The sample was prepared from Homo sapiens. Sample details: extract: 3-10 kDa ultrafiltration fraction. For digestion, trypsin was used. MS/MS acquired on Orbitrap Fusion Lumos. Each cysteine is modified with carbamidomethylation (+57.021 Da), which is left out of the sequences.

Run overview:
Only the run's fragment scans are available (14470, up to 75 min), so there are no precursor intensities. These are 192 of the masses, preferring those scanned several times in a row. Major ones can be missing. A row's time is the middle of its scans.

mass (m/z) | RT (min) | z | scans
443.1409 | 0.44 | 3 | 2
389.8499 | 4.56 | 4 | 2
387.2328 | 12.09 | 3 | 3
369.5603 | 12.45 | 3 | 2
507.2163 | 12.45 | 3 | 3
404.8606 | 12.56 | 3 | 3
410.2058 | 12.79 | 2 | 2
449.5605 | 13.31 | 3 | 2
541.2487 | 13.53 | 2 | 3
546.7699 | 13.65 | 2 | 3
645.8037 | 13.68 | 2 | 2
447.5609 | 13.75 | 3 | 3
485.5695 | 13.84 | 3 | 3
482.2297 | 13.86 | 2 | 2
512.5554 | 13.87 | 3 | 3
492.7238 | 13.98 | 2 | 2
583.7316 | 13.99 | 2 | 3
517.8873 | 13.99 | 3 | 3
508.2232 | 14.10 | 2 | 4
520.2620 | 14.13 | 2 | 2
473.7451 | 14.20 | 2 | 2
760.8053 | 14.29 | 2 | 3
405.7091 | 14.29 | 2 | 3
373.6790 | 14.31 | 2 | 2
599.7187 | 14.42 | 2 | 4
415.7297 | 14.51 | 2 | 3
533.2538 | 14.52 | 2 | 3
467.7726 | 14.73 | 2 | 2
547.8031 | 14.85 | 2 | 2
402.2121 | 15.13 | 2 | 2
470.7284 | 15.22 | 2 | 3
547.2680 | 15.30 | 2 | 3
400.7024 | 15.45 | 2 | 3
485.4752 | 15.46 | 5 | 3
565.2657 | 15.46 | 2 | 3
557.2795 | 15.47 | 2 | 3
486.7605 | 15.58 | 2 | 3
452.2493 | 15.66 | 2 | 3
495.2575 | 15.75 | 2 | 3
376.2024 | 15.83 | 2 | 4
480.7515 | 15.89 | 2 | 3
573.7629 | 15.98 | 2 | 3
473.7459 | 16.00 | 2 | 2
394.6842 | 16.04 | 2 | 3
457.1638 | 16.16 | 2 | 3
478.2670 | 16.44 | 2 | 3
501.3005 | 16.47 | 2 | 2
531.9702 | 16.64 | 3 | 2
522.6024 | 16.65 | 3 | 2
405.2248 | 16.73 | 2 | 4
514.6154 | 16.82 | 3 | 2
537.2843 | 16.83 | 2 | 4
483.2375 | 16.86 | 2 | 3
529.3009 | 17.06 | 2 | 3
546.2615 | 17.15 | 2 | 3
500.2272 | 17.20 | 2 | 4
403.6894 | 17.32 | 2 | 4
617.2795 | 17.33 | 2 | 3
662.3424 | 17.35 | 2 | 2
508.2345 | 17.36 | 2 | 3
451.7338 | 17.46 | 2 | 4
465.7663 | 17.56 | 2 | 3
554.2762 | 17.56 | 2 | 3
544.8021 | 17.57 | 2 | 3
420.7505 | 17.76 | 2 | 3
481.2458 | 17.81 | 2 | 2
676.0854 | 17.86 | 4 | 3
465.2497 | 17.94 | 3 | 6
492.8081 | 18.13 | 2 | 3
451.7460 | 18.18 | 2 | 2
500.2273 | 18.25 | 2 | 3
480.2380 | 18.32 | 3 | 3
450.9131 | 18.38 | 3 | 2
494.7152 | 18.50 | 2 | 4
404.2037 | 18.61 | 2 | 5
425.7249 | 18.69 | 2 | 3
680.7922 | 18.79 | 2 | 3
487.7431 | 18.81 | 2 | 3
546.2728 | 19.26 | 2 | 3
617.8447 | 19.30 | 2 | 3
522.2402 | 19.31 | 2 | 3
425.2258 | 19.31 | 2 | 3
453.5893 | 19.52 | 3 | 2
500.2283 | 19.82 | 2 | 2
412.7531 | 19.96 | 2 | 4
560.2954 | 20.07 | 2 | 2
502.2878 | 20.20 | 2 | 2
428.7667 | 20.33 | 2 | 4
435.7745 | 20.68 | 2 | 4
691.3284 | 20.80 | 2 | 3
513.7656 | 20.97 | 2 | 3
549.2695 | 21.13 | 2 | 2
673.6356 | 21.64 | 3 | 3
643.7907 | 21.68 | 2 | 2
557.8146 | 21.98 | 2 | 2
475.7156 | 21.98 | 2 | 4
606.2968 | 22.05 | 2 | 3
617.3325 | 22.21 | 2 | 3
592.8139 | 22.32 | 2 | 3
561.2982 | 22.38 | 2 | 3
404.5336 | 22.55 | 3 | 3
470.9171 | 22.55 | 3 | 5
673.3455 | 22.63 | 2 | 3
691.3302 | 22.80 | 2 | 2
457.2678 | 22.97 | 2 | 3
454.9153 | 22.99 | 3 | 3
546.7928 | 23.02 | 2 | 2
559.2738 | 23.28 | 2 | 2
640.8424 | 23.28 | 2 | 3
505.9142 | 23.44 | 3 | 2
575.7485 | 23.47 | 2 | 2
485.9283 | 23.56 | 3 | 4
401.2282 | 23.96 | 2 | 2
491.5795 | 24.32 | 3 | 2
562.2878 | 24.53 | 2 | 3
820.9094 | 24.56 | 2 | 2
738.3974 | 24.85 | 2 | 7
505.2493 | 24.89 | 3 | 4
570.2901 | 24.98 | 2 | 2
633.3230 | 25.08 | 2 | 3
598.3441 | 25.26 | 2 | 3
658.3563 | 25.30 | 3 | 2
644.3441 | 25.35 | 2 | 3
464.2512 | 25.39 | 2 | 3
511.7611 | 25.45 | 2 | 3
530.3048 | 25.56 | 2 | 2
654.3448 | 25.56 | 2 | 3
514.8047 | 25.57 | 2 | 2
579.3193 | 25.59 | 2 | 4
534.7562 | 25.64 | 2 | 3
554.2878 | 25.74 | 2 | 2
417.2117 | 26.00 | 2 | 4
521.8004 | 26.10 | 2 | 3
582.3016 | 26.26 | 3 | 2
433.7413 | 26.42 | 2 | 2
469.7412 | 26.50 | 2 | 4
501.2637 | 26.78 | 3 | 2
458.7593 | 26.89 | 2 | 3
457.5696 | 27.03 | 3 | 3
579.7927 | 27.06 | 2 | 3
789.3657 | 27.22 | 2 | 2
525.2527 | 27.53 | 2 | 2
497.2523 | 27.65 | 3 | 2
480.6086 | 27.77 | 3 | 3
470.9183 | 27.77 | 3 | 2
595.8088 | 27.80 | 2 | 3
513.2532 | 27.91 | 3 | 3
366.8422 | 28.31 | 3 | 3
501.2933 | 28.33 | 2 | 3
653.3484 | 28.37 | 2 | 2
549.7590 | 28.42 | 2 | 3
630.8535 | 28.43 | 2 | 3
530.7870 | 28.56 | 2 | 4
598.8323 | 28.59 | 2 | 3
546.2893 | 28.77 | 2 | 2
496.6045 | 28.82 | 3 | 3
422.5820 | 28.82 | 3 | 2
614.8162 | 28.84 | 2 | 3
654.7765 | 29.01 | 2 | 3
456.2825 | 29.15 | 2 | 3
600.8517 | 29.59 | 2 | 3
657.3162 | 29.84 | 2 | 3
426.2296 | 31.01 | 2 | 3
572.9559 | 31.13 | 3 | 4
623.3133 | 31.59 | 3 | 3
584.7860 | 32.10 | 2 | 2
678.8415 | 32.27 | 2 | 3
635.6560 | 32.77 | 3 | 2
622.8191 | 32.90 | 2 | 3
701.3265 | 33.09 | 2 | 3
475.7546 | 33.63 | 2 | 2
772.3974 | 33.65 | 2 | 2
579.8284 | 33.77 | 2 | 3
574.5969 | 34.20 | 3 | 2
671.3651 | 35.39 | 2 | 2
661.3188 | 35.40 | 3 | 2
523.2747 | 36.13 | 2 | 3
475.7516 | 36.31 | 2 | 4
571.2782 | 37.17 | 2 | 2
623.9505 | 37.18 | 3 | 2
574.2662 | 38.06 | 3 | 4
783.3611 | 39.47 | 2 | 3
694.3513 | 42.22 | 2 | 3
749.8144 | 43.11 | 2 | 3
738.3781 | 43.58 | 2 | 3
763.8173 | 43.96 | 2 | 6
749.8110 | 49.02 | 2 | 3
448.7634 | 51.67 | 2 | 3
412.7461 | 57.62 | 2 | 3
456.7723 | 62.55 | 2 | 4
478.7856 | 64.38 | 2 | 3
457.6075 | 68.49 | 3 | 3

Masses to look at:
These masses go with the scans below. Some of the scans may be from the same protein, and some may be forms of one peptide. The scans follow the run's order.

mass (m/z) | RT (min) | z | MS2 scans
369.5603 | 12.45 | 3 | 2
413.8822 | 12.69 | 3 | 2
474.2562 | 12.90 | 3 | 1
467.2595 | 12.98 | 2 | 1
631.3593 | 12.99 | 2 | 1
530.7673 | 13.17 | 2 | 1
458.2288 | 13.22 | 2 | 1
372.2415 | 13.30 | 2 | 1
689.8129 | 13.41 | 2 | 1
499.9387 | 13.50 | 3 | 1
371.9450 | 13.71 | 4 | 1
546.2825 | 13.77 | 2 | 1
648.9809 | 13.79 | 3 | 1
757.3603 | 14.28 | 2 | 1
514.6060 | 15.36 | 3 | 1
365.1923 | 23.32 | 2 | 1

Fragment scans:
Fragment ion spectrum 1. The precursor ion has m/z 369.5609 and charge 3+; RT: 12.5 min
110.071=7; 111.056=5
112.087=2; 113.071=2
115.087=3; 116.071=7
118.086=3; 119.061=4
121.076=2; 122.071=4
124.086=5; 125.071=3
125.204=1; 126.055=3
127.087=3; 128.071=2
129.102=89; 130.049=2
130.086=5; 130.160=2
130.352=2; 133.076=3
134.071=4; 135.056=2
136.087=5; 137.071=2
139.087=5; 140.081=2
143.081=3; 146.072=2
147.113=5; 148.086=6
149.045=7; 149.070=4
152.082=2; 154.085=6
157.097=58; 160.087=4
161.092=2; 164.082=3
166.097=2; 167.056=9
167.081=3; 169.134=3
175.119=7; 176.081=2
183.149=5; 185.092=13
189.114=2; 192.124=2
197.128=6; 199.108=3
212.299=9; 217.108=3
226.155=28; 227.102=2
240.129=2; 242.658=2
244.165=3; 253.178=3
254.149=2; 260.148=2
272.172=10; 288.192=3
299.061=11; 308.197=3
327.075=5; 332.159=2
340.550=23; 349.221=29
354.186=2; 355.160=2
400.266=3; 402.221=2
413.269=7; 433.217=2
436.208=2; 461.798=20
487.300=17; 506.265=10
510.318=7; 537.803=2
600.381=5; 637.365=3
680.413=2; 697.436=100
Fragment ions: {"112.087": "immonium R-NH3", "157.097": "a2", "167.081": "b2-H2O", "175.119": "y1", "185.092": "b2", "192.124": "y3-NH3++", "226.155": "int(PK)", "254.149": "b5++", "272.172": "y2", "308.197": "y8+++", "340.550": "y9+++", "349.221": "y6++", "400.266": "y3", "413.269": "y7++", "461.798": "y8++", "487.300": "y4", "510.318": "y9++", "600.381": "y5", "680.413": "y6-NH3", "697.436": "y6"}
First choice: SPPKPLSKPR 0.99

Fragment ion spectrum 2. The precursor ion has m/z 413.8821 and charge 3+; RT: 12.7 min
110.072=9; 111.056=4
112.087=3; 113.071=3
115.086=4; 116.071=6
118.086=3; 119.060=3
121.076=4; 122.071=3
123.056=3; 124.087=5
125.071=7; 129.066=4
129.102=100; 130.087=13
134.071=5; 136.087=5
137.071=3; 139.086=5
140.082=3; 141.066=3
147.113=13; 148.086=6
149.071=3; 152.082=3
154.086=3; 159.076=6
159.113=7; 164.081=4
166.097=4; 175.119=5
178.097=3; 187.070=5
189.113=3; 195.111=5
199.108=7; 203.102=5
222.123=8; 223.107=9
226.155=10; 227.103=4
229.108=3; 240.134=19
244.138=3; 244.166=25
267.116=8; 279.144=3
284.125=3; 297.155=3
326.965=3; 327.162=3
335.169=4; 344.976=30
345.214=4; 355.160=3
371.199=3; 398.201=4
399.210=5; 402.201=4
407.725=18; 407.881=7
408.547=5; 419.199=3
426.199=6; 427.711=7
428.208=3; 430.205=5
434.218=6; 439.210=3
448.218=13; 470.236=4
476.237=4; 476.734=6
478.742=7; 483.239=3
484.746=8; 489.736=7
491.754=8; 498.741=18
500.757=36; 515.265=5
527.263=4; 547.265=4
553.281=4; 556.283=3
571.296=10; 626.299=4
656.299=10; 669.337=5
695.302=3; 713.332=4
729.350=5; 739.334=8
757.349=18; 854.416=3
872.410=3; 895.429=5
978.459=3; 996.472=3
Fragment ions: {"112.087": "immonium R-NH3", "129.102": "y1-H2O", "130.087": "y1-NH3", "147.113": "y1", "222.123": "b2-H2O", "223.107": "b2-NH3", "226.155": "y2-H2O", "240.134": "b2", "244.166": "y2", "279.144": "b3-H2O", "297.155": "b3", "335.169": "b6++", "345.214": "y3", "398.201": "a4", "399.210": "y7-NH3++", "402.201": "int(KGES)", "407.725": "y7++", "407.881": "precursor-H2O+++", "426.199": "b4", "430.205": "int(GESR)", "439.210": "b8-H2O++", "448.218": "b8++", "470.236": "int(ESRP)", "489.736": "b9-H2O++", "491.754": "y9-H2O++", "498.741": "b9++", "500.757": "y9++", "547.265": "b10++", "669.337": "b6", "895.429": "b8", "978.459": "b9-H2O", "996.472": "b9"}
First choice: (pyro)-QKGESRPETPK 0.99

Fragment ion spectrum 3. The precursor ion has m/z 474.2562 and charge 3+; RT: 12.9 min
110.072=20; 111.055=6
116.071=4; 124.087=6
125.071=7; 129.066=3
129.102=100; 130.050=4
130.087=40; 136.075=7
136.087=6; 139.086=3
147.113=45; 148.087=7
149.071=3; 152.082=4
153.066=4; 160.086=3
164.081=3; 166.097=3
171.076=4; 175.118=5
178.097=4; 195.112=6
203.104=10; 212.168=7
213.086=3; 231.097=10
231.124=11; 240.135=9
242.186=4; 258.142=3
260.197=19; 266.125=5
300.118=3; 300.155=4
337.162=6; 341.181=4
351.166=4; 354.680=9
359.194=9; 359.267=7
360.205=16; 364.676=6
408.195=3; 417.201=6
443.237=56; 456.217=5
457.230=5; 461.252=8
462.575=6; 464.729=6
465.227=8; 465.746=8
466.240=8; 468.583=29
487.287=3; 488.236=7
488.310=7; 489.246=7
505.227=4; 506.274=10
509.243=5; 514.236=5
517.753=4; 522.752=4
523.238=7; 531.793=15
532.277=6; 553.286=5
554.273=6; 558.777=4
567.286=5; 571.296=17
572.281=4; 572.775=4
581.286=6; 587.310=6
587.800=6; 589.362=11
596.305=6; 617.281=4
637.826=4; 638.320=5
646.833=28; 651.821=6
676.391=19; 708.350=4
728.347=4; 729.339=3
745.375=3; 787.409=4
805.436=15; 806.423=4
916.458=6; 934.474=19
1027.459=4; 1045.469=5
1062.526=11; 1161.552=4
Fragment ions: {"129.102": "y1-H2O", "130.087": "y1-NH3", "147.113": "y1", "242.186": "y2-H2O", "260.197": "y2", "300.155": "b5-NH3++", "341.181": "b3-H2O", "359.194": "b3", "359.267": "y3", "364.676": "b6-NH3++", "408.195": "b7-NH3++", "417.201": "int(STEV)", "468.583": "precursor-NH3+++", "487.287": "b4", "488.236": "int(TEKE)", "488.310": "y4", "522.752": "b9-H2O++", "523.238": "b9-NH3++", "531.793": "y9++", "572.281": "b10-H2O++", "572.775": "b10-NH3++", "581.286": "b10++", "587.310": "y10-H2O++", "587.800": "y10-NH3++", "589.362": "y5", "596.305": "y10++", "637.826": "b11++", "638.320": "y11-NH3++", "646.833": "y11++", "676.391": "y6", "728.347": "b6-NH3", "745.375": "b6", "787.409": "y7-H2O", "805.436": "y7", "916.458": "y8-H2O", "934.474": "y8", "1045.469": "b9-NH3", "1161.552": "b10"}
First choice: KTEKEESTEVLK 0.99

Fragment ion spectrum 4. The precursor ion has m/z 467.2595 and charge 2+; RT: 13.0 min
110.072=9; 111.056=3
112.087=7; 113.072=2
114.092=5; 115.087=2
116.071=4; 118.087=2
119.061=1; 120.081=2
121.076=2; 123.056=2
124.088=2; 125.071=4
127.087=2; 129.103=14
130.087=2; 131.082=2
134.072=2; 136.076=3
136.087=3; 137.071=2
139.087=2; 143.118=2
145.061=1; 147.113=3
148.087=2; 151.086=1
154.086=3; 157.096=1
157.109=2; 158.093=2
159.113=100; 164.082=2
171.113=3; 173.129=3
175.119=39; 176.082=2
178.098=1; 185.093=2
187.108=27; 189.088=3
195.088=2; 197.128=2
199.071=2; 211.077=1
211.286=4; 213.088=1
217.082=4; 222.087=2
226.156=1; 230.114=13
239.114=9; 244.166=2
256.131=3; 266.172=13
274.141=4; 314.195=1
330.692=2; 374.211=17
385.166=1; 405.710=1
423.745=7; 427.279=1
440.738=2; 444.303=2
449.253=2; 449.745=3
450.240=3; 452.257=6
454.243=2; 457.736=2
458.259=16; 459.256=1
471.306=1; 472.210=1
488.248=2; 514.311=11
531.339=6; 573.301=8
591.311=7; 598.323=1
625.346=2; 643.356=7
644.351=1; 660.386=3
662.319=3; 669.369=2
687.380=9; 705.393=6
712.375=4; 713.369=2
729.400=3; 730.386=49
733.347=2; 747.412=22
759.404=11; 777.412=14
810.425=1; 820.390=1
Fragment ions: {"112.087": "immonium R-NH3", "157.109": "y1-H2O", "158.093": "y1-NH3", "159.113": "a2", "175.119": "y1", "187.108": "b2", "189.088": "int(SE-CO)", "199.071": "int(SE-H2O)", "217.082": "int(SE)", "256.131": "b3-H2O", "266.172": "y4++", "274.141": "b3", "314.195": "y2-NH3", "330.692": "y5++", "374.211": "y6++", "423.745": "y7++", "427.279": "y3-NH3", "444.303": "y3", "458.259": "precursor-H2O++", "472.210": "b5-H2O", "514.311": "y4-NH3", "531.339": "y4", "643.356": "y5-NH3", "660.386": "y5", "729.400": "y6-H2O", "730.386": "y6-NH3", "747.412": "y6", "759.404": "b7"}
First choice: SVSESLRR 0.99

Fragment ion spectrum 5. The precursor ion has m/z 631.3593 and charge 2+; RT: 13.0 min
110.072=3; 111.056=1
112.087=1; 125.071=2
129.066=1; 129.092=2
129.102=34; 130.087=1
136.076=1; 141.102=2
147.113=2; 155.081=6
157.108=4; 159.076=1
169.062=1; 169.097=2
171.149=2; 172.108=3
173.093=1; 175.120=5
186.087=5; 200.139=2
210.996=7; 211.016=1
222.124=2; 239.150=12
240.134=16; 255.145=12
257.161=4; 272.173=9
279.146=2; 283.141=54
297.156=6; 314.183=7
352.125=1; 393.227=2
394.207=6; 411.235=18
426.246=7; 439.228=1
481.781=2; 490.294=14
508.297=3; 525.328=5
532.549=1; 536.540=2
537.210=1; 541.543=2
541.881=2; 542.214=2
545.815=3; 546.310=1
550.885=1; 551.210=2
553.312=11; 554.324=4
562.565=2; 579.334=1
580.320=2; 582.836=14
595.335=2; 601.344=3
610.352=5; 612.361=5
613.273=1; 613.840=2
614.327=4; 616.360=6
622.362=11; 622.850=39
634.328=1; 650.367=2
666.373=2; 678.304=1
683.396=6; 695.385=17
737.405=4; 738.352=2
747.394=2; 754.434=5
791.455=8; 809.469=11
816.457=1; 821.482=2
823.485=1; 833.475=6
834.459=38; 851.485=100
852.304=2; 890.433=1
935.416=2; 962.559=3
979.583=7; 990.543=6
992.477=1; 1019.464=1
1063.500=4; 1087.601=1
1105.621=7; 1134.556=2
Fragment ions: {"112.087": "immonium R-NH3", "141.102": "int(PA-CO)", "155.081": "b2", "157.108": "y1-H2O", "159.076": "int(AS)", "169.097": "int(PA)", "175.120": "y1", "186.087": "int(GQ)", "240.134": "int(PAA)", "255.145": "a3", "257.161": "int(QK)", "272.173": "y2", "283.141": "b3", "314.183": "int(GQK)", "393.227": "b4-H2O", "394.207": "b4-NH3", "411.235": "b4", "426.246": "y8++", "481.781": "y9-NH3++", "490.294": "y9++", "508.297": "b5", "525.328": "y4", "545.815": "y10-NH3++", "554.324": "y10++", "579.334": "b6", "580.320": "int(PAASPR)", "582.836": "y11++", "595.335": "y5-NH3", "612.361": "y5", "622.362": "precursor-H2O++", "622.850": "precursor-NH3++", "650.367": "b7", "666.373": "y6-NH3", "683.396": "y6", "737.405": "b8", "754.434": "y7", "833.475": "y8-H2O", "834.459": "b9", "851.485": "y8", "962.559": "y9-NH3", "979.583": "y9", "990.543": "b10", "1087.601": "b11"}
First choice: PGQKPAASPRPR 0.99

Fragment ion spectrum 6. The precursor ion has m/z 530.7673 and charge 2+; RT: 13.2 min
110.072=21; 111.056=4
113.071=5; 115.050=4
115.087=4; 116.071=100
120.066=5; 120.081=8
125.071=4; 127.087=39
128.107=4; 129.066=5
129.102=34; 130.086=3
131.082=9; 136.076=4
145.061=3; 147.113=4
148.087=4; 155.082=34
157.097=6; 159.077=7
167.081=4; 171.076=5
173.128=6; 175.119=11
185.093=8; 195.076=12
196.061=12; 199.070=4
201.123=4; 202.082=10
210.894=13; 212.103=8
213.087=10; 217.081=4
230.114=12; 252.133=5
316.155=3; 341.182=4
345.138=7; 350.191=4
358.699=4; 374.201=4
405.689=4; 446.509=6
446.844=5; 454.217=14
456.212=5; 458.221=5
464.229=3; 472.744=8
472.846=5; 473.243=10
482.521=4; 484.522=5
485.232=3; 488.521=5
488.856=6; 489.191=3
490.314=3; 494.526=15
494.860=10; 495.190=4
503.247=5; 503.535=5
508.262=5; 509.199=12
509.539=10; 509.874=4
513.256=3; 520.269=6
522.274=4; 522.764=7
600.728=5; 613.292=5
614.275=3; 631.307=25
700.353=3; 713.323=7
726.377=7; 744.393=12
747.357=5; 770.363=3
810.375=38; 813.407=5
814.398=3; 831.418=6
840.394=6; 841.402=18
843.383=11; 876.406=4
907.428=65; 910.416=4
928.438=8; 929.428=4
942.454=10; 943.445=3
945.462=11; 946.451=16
Fragment ions: {"116.071": "y1", "131.082": "a2", "159.077": "b2", "212.103": "y2-H2O", "213.087": "y2-NH3", "230.114": "y2", "316.155": "b6++", "374.201": "b4", "464.229": "b9-H2O++", "473.243": "b9++", "485.232": "b5-H2O", "503.247": "b5", "613.292": "b6-H2O", "614.275": "b6-NH3", "631.307": "b6", "726.377": "b7-H2O", "744.393": "b7", "813.407": "b8-H2O", "814.398": "b8-NH3", "831.418": "b8", "928.438": "b9-NH3", "945.462": "b9"}
First choice: GTKSEQLSNP 0.99

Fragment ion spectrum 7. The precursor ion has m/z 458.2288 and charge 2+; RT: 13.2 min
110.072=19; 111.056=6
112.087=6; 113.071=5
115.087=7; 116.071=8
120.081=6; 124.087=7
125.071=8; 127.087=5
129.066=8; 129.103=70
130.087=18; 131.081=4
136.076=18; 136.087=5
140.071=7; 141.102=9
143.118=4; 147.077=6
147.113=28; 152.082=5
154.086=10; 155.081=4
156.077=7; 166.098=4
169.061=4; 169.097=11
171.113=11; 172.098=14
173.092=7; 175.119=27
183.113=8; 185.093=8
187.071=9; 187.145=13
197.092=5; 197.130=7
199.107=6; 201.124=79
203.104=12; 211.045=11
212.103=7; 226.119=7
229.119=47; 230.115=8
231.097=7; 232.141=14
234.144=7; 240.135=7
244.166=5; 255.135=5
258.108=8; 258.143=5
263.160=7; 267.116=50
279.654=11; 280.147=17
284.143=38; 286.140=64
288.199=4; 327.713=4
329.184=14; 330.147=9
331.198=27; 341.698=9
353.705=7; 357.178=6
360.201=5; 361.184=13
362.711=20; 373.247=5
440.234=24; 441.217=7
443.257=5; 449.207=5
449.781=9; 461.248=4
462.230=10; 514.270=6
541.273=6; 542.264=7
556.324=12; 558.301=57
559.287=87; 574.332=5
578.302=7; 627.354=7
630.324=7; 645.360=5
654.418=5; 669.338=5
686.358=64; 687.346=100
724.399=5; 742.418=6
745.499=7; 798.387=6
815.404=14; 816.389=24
Fragment ions: {"112.087": "immonium R-NH3", "175.119": "y1", "201.124": "a2", "226.119": "int(GAP)", "229.119": "b2", "232.141": "y2", "258.108": "int(EGA)", "258.143": "a3", "280.147": "y5++", "286.140": "b3", "329.184": "a4", "357.178": "b4", "361.184": "y3", "462.230": "y4", "541.273": "y5-H2O", "542.264": "y5-NH3", "559.287": "y5", "630.324": "y6", "669.338": "y7-H2O", "687.346": "y7", "816.389": "y8"}
First choice: VEGAPTQ(deam)GR 0.98

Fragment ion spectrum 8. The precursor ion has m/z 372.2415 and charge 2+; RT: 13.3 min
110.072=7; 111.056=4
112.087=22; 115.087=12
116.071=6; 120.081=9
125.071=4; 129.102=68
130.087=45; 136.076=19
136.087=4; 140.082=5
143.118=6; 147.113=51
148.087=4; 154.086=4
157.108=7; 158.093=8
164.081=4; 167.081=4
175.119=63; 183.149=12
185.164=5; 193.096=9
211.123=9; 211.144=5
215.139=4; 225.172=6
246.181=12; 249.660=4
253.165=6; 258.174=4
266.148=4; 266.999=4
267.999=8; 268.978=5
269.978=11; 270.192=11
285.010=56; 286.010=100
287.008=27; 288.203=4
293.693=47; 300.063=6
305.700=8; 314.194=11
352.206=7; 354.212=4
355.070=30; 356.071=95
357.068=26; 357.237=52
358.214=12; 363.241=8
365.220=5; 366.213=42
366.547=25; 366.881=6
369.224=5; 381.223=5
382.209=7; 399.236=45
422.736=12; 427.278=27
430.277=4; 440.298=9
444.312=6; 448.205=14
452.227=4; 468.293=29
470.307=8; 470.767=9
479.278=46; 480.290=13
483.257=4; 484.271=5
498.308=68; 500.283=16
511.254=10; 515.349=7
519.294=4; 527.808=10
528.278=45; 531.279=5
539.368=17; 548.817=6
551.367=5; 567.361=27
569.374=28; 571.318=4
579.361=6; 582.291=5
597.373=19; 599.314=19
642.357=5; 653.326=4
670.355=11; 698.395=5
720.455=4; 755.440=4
Fragment ions: nothing assigned
First choice: no peptide assigned

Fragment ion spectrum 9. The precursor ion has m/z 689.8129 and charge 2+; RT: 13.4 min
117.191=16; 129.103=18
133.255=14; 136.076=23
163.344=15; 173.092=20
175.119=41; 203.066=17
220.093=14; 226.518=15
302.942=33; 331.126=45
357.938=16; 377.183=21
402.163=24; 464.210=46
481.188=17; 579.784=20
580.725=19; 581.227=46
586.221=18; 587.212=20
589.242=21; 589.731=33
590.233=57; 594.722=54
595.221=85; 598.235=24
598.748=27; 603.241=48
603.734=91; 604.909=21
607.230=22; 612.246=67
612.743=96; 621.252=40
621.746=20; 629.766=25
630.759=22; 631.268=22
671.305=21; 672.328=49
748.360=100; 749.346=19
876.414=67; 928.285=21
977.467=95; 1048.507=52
Fragment ions: {"175.119": "y1", "203.066": "b2", "331.126": "b3", "377.183": "y3", "402.163": "b4", "464.210": "y4", "579.784": "y11-H2O++", "631.268": "b6", "748.360": "y7", "876.414": "y8", "977.467": "y9", "1048.507": "y10"}
First choice: SDQATQGNISSDR 0.99

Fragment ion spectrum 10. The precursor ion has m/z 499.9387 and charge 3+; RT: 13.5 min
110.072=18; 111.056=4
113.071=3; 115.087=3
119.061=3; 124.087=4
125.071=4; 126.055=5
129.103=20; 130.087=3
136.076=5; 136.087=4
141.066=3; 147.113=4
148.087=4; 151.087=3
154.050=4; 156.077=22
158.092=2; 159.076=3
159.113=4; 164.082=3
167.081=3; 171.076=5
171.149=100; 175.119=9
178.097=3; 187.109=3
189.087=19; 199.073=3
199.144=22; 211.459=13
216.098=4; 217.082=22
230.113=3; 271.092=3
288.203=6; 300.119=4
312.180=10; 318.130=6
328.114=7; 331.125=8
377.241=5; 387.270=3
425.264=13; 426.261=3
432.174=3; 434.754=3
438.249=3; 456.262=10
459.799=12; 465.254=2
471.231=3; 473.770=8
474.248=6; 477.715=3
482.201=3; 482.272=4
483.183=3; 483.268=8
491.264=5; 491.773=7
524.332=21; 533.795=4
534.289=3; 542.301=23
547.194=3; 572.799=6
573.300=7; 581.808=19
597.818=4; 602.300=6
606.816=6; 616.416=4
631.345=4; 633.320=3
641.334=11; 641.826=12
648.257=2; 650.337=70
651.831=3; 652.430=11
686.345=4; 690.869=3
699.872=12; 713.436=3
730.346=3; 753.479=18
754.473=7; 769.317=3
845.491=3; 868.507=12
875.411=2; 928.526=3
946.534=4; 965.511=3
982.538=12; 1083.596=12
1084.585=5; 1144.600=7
Fragment ions: {"110.072": "immonium H", "156.077": "y1", "159.113": "int(VS-CO)", "171.149": "a2", "187.109": "int(VS)", "189.087": "int(SE-CO)", "199.073": "int(SE-H2O)", "199.144": "b2", "216.098": "int(TN)", "217.082": "int(SE)", "300.119": "int(SET-H2O)", "312.180": "y2", "318.130": "int(SET)", "331.125": "int(TND)", "377.241": "y6++", "425.264": "y3", "432.174": "int(SETN)", "434.754": "y7++", "483.268": "y8-NH3++", "491.773": "y8++", "524.332": "y4", "533.795": "y9-NH3++", "542.301": "y9++", "597.818": "y10-H2O++", "606.816": "y10++", "641.334": "y11-H2O++", "641.826": "y11-NH3++", "650.337": "y11++", "652.430": "y5", "690.869": "y12-H2O++", "699.872": "y12++", "753.479": "y6", "868.507": "y7", "965.511": "y8-NH3", "982.538": "y8", "1083.596": "y9"}
First choice: VVSETNDTKVLRH 0.99

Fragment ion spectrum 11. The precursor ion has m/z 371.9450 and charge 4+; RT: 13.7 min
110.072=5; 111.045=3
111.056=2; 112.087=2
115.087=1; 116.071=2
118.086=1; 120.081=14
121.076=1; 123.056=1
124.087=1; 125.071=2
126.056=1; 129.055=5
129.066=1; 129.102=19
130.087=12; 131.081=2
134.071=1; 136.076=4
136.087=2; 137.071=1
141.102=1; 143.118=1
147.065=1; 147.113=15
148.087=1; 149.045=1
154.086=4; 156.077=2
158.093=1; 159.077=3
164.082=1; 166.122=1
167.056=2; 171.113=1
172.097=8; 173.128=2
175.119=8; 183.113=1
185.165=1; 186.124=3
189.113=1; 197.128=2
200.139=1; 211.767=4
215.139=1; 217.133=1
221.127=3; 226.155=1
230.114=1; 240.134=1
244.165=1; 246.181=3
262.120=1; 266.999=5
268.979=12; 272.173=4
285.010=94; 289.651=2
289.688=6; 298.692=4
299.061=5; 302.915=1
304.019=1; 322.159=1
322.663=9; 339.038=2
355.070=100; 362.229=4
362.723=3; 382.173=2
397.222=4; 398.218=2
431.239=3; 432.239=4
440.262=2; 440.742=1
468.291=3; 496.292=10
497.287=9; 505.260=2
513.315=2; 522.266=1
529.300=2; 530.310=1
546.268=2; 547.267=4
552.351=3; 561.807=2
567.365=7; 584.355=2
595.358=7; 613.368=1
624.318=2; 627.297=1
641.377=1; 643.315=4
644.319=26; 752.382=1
Fragment ions: {"110.072": "immonium H", "112.087": "immonium R-NH3", "120.081": "immonium F", "158.093": "y1-NH3", "175.119": "y1", "221.127": "a2", "272.173": "y2", "440.742": "y7++", "505.260": "y8++", "561.807": "y9++", "624.318": "y5", "752.382": "y6"}
First choice: TFNLEKQNHTPR 0.90

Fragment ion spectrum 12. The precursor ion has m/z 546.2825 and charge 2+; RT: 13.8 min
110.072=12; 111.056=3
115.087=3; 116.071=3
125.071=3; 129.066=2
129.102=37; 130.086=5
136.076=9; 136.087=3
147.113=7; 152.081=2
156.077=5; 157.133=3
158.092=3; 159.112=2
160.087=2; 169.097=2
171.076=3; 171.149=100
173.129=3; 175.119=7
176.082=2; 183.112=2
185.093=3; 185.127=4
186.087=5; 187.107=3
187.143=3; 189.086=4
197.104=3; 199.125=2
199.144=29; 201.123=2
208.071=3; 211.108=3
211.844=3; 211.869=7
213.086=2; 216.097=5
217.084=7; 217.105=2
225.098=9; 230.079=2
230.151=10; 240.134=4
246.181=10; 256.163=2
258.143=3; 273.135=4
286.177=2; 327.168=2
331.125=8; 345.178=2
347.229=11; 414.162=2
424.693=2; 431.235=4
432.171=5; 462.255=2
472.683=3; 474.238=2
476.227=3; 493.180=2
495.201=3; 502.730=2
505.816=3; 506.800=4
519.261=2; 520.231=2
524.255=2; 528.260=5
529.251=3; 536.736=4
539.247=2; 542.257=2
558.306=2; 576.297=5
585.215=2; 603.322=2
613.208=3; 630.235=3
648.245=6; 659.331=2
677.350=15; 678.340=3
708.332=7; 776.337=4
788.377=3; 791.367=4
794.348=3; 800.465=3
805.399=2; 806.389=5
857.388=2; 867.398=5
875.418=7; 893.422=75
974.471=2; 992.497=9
Against scan 10, the neutral mass is about 406.24 Da lighter. Shared peaks include that scan's b2. Moved by the same mass: that scan's y5 to 246.181 (y2 here), y6 to 347.229 (y3 here), y7 to 462.255 (y4 here), y8 to 576.297 (y5 here), y9 to 677.350 (y6 here).
Fragment ions: {"159.112": "int(VS-CO)", "169.097": "int(VS-H2O)", "171.149": "a2", "187.107": "int(VS)", "189.086": "int(SE-CO)", "199.144": "b2", "216.097": "int(TN)", "217.084": "int(SE)", "230.079": "int(ND)", "230.151": "int(TK)", "246.181": "y2", "286.177": "b3", "327.168": "int(DTK-H2O)", "331.125": "int(TND)", "345.178": "int(DTK)", "347.229": "y3", "432.171": "int(SETN)", "462.255": "y4", "576.297": "y5", "659.331": "y6-H2O", "677.350": "y6", "788.377": "y7-H2O", "806.389": "y7", "875.418": "y8-H2O", "893.422": "y8", "974.471": "b9", "992.497": "y9"}
First choice: VVSETNDTKV 0.99

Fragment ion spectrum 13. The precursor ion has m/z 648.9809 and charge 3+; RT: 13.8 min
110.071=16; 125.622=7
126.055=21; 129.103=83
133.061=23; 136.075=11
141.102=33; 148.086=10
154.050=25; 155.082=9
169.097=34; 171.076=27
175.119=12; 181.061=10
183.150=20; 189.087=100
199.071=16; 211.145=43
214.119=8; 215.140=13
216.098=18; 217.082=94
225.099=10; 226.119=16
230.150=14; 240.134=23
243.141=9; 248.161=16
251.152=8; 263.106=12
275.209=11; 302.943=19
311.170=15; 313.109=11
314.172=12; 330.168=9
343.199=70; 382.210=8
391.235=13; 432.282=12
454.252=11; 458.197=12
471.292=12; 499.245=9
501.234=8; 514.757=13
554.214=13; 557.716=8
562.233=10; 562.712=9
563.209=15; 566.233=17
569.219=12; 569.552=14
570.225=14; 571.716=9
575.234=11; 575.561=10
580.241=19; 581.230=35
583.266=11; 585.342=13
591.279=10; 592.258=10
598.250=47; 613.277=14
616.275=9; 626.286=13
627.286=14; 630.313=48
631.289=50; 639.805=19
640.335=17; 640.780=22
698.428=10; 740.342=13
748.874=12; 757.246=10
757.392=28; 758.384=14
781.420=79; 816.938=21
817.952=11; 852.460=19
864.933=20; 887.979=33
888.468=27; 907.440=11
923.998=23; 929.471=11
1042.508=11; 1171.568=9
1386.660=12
Fragment ions: {"133.061": "y1", "189.087": "a2", "199.071": "b2-H2O", "217.082": "b2", "343.199": "y3", "471.292": "y4", "585.342": "y5", "698.428": "y6", "748.874": "y14-NH3++", "757.392": "y14++", "864.933": "y16++", "1042.508": "y9"}
First choice: SESQGNATKNDDLNKPIN 0.90

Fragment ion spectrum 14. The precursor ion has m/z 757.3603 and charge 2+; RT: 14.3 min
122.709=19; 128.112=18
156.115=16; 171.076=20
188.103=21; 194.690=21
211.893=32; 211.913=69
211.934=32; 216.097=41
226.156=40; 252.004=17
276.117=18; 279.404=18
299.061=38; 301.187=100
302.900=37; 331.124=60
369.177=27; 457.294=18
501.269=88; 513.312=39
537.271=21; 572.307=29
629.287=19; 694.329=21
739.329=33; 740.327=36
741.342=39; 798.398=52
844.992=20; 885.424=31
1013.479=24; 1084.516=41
Fragment ions: {"188.103": "a2", "216.097": "b2", "276.117": "y2", "331.124": "b3", "501.269": "y4", "572.307": "y5", "629.287": "b6", "798.398": "y7", "885.424": "y8", "1013.479": "y9", "1084.516": "y10"}
First choice: NTDVAQSPEAPKQE 0.99

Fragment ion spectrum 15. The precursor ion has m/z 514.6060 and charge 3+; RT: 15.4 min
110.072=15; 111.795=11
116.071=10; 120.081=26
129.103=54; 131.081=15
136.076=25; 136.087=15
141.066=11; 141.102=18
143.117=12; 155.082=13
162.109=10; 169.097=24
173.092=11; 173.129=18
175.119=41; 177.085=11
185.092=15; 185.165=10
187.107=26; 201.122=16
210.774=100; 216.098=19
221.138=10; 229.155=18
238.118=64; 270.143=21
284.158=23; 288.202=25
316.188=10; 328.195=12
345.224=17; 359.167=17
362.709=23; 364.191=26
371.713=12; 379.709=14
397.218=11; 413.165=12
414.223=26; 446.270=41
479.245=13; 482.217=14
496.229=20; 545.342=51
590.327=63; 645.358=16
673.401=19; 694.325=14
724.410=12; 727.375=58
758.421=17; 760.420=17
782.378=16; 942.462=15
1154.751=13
Fragment ions: {"175.119": "y1", "288.202": "y2", "328.195": "y3-NH3", "345.224": "y3", "359.167": "b3", "371.713": "y7-H2O++", "446.270": "y4", "545.342": "y5", "673.401": "y6", "760.420": "y7", "782.378": "b8"}
First choice: SRDPPASASQVTGIR 0.99

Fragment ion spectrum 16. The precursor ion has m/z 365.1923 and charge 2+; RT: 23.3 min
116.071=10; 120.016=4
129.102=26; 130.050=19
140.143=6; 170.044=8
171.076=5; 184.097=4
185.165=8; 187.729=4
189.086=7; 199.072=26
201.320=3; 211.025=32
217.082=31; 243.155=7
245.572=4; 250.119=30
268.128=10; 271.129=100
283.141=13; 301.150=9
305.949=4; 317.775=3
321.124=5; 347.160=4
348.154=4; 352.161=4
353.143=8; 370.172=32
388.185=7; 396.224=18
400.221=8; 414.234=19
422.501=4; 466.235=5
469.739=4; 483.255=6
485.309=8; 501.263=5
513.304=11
Fragment ions: {"116.071": "y1", "189.086": "a2", "199.072": "b2-H2O", "217.082": "b2", "283.141": "y3-H2O", "301.150": "y3", "400.221": "y4", "513.304": "y5"}
First choice: DTIVANP 0.95

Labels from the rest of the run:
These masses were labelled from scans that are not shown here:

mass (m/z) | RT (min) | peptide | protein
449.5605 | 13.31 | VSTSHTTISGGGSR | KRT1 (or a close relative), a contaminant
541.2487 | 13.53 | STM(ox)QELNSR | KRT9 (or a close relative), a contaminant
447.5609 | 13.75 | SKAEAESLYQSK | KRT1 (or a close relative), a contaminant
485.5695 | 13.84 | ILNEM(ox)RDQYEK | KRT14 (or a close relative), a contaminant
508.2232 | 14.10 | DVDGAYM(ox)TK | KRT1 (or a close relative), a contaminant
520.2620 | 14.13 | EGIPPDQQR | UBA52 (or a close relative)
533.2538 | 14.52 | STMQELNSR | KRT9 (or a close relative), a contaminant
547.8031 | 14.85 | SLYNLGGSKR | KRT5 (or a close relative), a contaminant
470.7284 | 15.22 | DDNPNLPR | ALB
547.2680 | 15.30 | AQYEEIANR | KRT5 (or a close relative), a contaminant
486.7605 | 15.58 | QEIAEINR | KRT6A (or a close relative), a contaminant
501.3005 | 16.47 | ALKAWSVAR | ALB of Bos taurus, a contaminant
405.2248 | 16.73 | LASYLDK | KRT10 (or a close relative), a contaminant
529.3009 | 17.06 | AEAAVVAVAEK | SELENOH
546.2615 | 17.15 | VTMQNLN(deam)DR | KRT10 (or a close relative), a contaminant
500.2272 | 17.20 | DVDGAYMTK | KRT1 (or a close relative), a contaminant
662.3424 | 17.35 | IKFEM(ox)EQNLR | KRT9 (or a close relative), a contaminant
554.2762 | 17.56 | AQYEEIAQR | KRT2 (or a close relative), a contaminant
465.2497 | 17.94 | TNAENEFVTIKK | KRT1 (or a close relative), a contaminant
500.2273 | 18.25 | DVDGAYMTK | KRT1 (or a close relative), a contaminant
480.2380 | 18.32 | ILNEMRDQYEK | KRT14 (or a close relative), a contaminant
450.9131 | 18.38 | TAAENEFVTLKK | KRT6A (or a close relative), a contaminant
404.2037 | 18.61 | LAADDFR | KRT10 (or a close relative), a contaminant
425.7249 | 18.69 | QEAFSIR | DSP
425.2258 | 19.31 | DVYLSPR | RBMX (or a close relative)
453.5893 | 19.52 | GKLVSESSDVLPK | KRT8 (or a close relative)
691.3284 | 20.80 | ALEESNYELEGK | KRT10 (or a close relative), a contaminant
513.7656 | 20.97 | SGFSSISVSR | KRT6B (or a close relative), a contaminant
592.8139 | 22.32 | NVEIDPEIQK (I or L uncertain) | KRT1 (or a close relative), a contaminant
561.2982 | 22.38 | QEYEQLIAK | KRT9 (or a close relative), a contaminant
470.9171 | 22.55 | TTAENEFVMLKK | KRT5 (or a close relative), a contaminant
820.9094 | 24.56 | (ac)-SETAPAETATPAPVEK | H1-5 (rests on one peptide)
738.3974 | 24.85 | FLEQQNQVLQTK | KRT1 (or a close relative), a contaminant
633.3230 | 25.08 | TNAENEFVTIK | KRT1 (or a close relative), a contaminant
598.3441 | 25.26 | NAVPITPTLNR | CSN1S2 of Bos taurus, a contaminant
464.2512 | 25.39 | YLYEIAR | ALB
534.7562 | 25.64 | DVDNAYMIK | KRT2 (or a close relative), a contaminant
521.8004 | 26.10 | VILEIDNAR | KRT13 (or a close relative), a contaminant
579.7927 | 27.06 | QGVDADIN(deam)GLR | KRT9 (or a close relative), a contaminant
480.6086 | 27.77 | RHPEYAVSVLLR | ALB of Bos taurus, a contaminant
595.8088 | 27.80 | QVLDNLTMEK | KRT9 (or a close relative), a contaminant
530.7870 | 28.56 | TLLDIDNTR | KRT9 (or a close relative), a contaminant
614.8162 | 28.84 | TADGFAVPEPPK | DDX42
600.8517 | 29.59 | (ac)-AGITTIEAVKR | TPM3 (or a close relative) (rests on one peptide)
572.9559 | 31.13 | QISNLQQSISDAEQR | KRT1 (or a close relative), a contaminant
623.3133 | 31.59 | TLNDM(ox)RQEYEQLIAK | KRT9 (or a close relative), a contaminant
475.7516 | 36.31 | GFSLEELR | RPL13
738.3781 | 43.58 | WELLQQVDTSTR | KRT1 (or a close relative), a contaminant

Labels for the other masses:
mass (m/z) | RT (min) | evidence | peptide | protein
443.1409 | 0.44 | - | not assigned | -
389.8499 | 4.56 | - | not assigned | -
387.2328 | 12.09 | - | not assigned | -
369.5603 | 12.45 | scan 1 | SPPKPLSKPR | DNMT1 (or a close relative)
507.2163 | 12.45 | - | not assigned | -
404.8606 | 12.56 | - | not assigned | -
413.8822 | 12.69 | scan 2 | (pyro)-QKGESRPETPK | NIPBL
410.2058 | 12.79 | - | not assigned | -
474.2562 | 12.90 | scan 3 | KTEKEESTEVLK | CAST (or a close relative)
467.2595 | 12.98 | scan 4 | SVSESLRR | NIPBL
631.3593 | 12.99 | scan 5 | PGQKPAASPRPR | CAST
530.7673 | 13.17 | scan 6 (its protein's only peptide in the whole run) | GTKSEQLSNP | HDAC2 (rests on one peptide)
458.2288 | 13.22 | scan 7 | VEGAPTQ(deam)GR | RRBP1
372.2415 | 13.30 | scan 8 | not assigned | -
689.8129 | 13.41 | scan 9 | SDQATQGNISSDR | PDS5A
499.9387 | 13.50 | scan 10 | VVSETNDTKVLRH | KRT18 (or a close relative)
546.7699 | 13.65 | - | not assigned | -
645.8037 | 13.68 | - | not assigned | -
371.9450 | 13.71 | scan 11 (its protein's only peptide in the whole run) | TFNLEKQNHTPR | NONO (rests on one peptide)
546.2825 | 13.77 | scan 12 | VVSETNDTKV | KRT18 (or a close relative)
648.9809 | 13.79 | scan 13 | SESQGNATKNDDLNKPIN | PDS5A
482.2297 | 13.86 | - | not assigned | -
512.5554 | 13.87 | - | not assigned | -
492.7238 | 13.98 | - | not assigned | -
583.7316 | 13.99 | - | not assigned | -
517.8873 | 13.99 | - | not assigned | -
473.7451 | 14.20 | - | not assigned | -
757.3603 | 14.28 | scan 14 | NTDVAQSPEAPKQE | RRBP1
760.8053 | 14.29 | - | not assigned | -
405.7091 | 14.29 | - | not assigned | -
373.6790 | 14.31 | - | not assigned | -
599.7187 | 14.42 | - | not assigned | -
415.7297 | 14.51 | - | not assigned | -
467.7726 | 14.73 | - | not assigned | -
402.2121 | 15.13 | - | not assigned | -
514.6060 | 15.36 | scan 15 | SRDPPASASQVTGIR | DNMT1
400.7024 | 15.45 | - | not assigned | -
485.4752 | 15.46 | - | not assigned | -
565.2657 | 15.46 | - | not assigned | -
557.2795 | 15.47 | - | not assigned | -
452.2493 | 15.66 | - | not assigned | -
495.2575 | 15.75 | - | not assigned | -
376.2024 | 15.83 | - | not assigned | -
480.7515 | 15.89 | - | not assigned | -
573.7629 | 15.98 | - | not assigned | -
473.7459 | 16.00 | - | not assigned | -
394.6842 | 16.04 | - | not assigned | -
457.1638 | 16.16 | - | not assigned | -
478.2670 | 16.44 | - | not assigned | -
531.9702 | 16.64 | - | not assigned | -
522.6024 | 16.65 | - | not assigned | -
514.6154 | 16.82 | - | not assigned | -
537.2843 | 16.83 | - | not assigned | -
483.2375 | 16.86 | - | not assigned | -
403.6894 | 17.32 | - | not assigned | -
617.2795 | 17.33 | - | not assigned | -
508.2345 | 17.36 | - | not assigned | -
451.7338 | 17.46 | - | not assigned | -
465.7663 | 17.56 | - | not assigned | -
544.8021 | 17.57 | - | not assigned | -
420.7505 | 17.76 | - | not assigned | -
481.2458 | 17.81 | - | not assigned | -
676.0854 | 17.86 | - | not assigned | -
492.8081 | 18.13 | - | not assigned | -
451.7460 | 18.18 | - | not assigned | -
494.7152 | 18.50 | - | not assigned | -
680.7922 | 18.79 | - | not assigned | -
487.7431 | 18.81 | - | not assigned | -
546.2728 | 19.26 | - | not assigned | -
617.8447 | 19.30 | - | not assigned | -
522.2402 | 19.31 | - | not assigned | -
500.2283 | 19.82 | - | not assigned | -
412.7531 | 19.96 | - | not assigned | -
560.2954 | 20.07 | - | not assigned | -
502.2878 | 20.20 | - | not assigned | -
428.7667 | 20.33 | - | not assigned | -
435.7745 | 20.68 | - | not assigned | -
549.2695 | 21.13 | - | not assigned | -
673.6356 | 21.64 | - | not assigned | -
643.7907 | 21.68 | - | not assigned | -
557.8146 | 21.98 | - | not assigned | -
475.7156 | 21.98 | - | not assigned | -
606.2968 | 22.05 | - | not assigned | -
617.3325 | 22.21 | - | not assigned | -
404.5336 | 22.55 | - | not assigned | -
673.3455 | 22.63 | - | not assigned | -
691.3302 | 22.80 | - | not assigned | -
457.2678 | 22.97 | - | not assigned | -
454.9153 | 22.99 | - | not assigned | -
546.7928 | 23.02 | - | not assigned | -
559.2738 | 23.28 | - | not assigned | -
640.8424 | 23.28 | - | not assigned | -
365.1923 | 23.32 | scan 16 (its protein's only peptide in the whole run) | DTIVANP | KLK3 (rests on one peptide)
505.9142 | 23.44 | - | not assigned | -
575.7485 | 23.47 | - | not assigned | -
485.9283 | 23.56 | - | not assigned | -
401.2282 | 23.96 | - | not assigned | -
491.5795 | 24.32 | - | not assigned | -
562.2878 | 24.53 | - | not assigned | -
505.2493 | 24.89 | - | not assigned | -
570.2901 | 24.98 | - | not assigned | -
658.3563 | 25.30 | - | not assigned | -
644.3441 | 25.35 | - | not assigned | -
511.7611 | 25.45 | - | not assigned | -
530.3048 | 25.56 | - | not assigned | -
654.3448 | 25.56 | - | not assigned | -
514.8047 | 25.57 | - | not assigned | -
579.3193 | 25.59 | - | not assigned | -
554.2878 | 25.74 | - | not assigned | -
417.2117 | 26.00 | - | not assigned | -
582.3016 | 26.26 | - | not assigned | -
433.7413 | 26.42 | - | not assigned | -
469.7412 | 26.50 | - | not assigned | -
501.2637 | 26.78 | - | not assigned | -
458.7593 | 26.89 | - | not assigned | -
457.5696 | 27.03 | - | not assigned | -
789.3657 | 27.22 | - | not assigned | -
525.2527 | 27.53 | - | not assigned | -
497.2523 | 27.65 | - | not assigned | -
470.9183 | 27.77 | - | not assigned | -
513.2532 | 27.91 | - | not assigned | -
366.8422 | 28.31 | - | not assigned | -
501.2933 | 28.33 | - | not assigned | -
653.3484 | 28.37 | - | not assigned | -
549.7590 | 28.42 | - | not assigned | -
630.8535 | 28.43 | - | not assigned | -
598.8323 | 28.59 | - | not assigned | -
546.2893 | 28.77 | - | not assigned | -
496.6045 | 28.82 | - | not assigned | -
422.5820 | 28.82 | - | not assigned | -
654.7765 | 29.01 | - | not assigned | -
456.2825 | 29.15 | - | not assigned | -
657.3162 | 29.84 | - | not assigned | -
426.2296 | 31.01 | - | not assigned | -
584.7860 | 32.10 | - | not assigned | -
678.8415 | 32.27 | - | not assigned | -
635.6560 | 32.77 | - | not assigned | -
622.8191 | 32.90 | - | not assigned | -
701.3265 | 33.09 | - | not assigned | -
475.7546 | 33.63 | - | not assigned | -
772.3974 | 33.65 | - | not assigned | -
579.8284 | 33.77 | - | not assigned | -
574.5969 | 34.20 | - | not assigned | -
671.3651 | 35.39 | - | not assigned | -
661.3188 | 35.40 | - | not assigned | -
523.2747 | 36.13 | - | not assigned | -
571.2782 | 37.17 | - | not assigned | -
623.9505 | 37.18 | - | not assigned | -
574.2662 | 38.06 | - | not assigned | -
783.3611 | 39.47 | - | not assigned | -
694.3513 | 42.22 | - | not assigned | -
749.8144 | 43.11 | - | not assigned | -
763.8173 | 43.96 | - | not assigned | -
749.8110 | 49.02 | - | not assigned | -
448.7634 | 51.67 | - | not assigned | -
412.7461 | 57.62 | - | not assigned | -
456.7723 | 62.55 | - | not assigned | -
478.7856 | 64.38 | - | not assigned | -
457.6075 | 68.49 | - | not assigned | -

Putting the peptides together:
- Scans 1 and 15: 2 peptides of Isoform 2 of DNA (cytosine-5)-methyltransferase 1 (DNMT1, P26358-2). These scans cover residues 127-136 and 150-164 of its 1632 residues. 1 of the peptides could also come from a close relative.
- Scans 2 and 4: 2 peptides of Nipped-B-like protein (NIPBL, Q6KC79). These scans cover residues 705-715 and 809-816 of its 2804 residues.
- Scans 3 and 5: 2 peptides of Isoform 5 of Calpastatin (CAST, P20810-5). These scans cover residues 4-15 and 298-309 of its 756 residues. 1 of the peptides could also come from a close relative.
- Scans 7 and 14: 2 peptides of Ribosome-binding protein 1 (RRBP1, Q9P2E9). These scans cover residues 282-290 and 609-622 of its 1410 residues.
- Scans 9 and 13: 2 peptides of Sister chromatid cohesion protein PDS5 homolog A (PDS5A, Q29RF7). These scans cover residues 1223-1235 and 1276-1293 of its 1337 residues.
- Scans 10 and 12: 2 peptides of Keratin, type I cytoskeletal 18 (KRT18, P05783). These scans cover residues 418-430 of its 430 residues.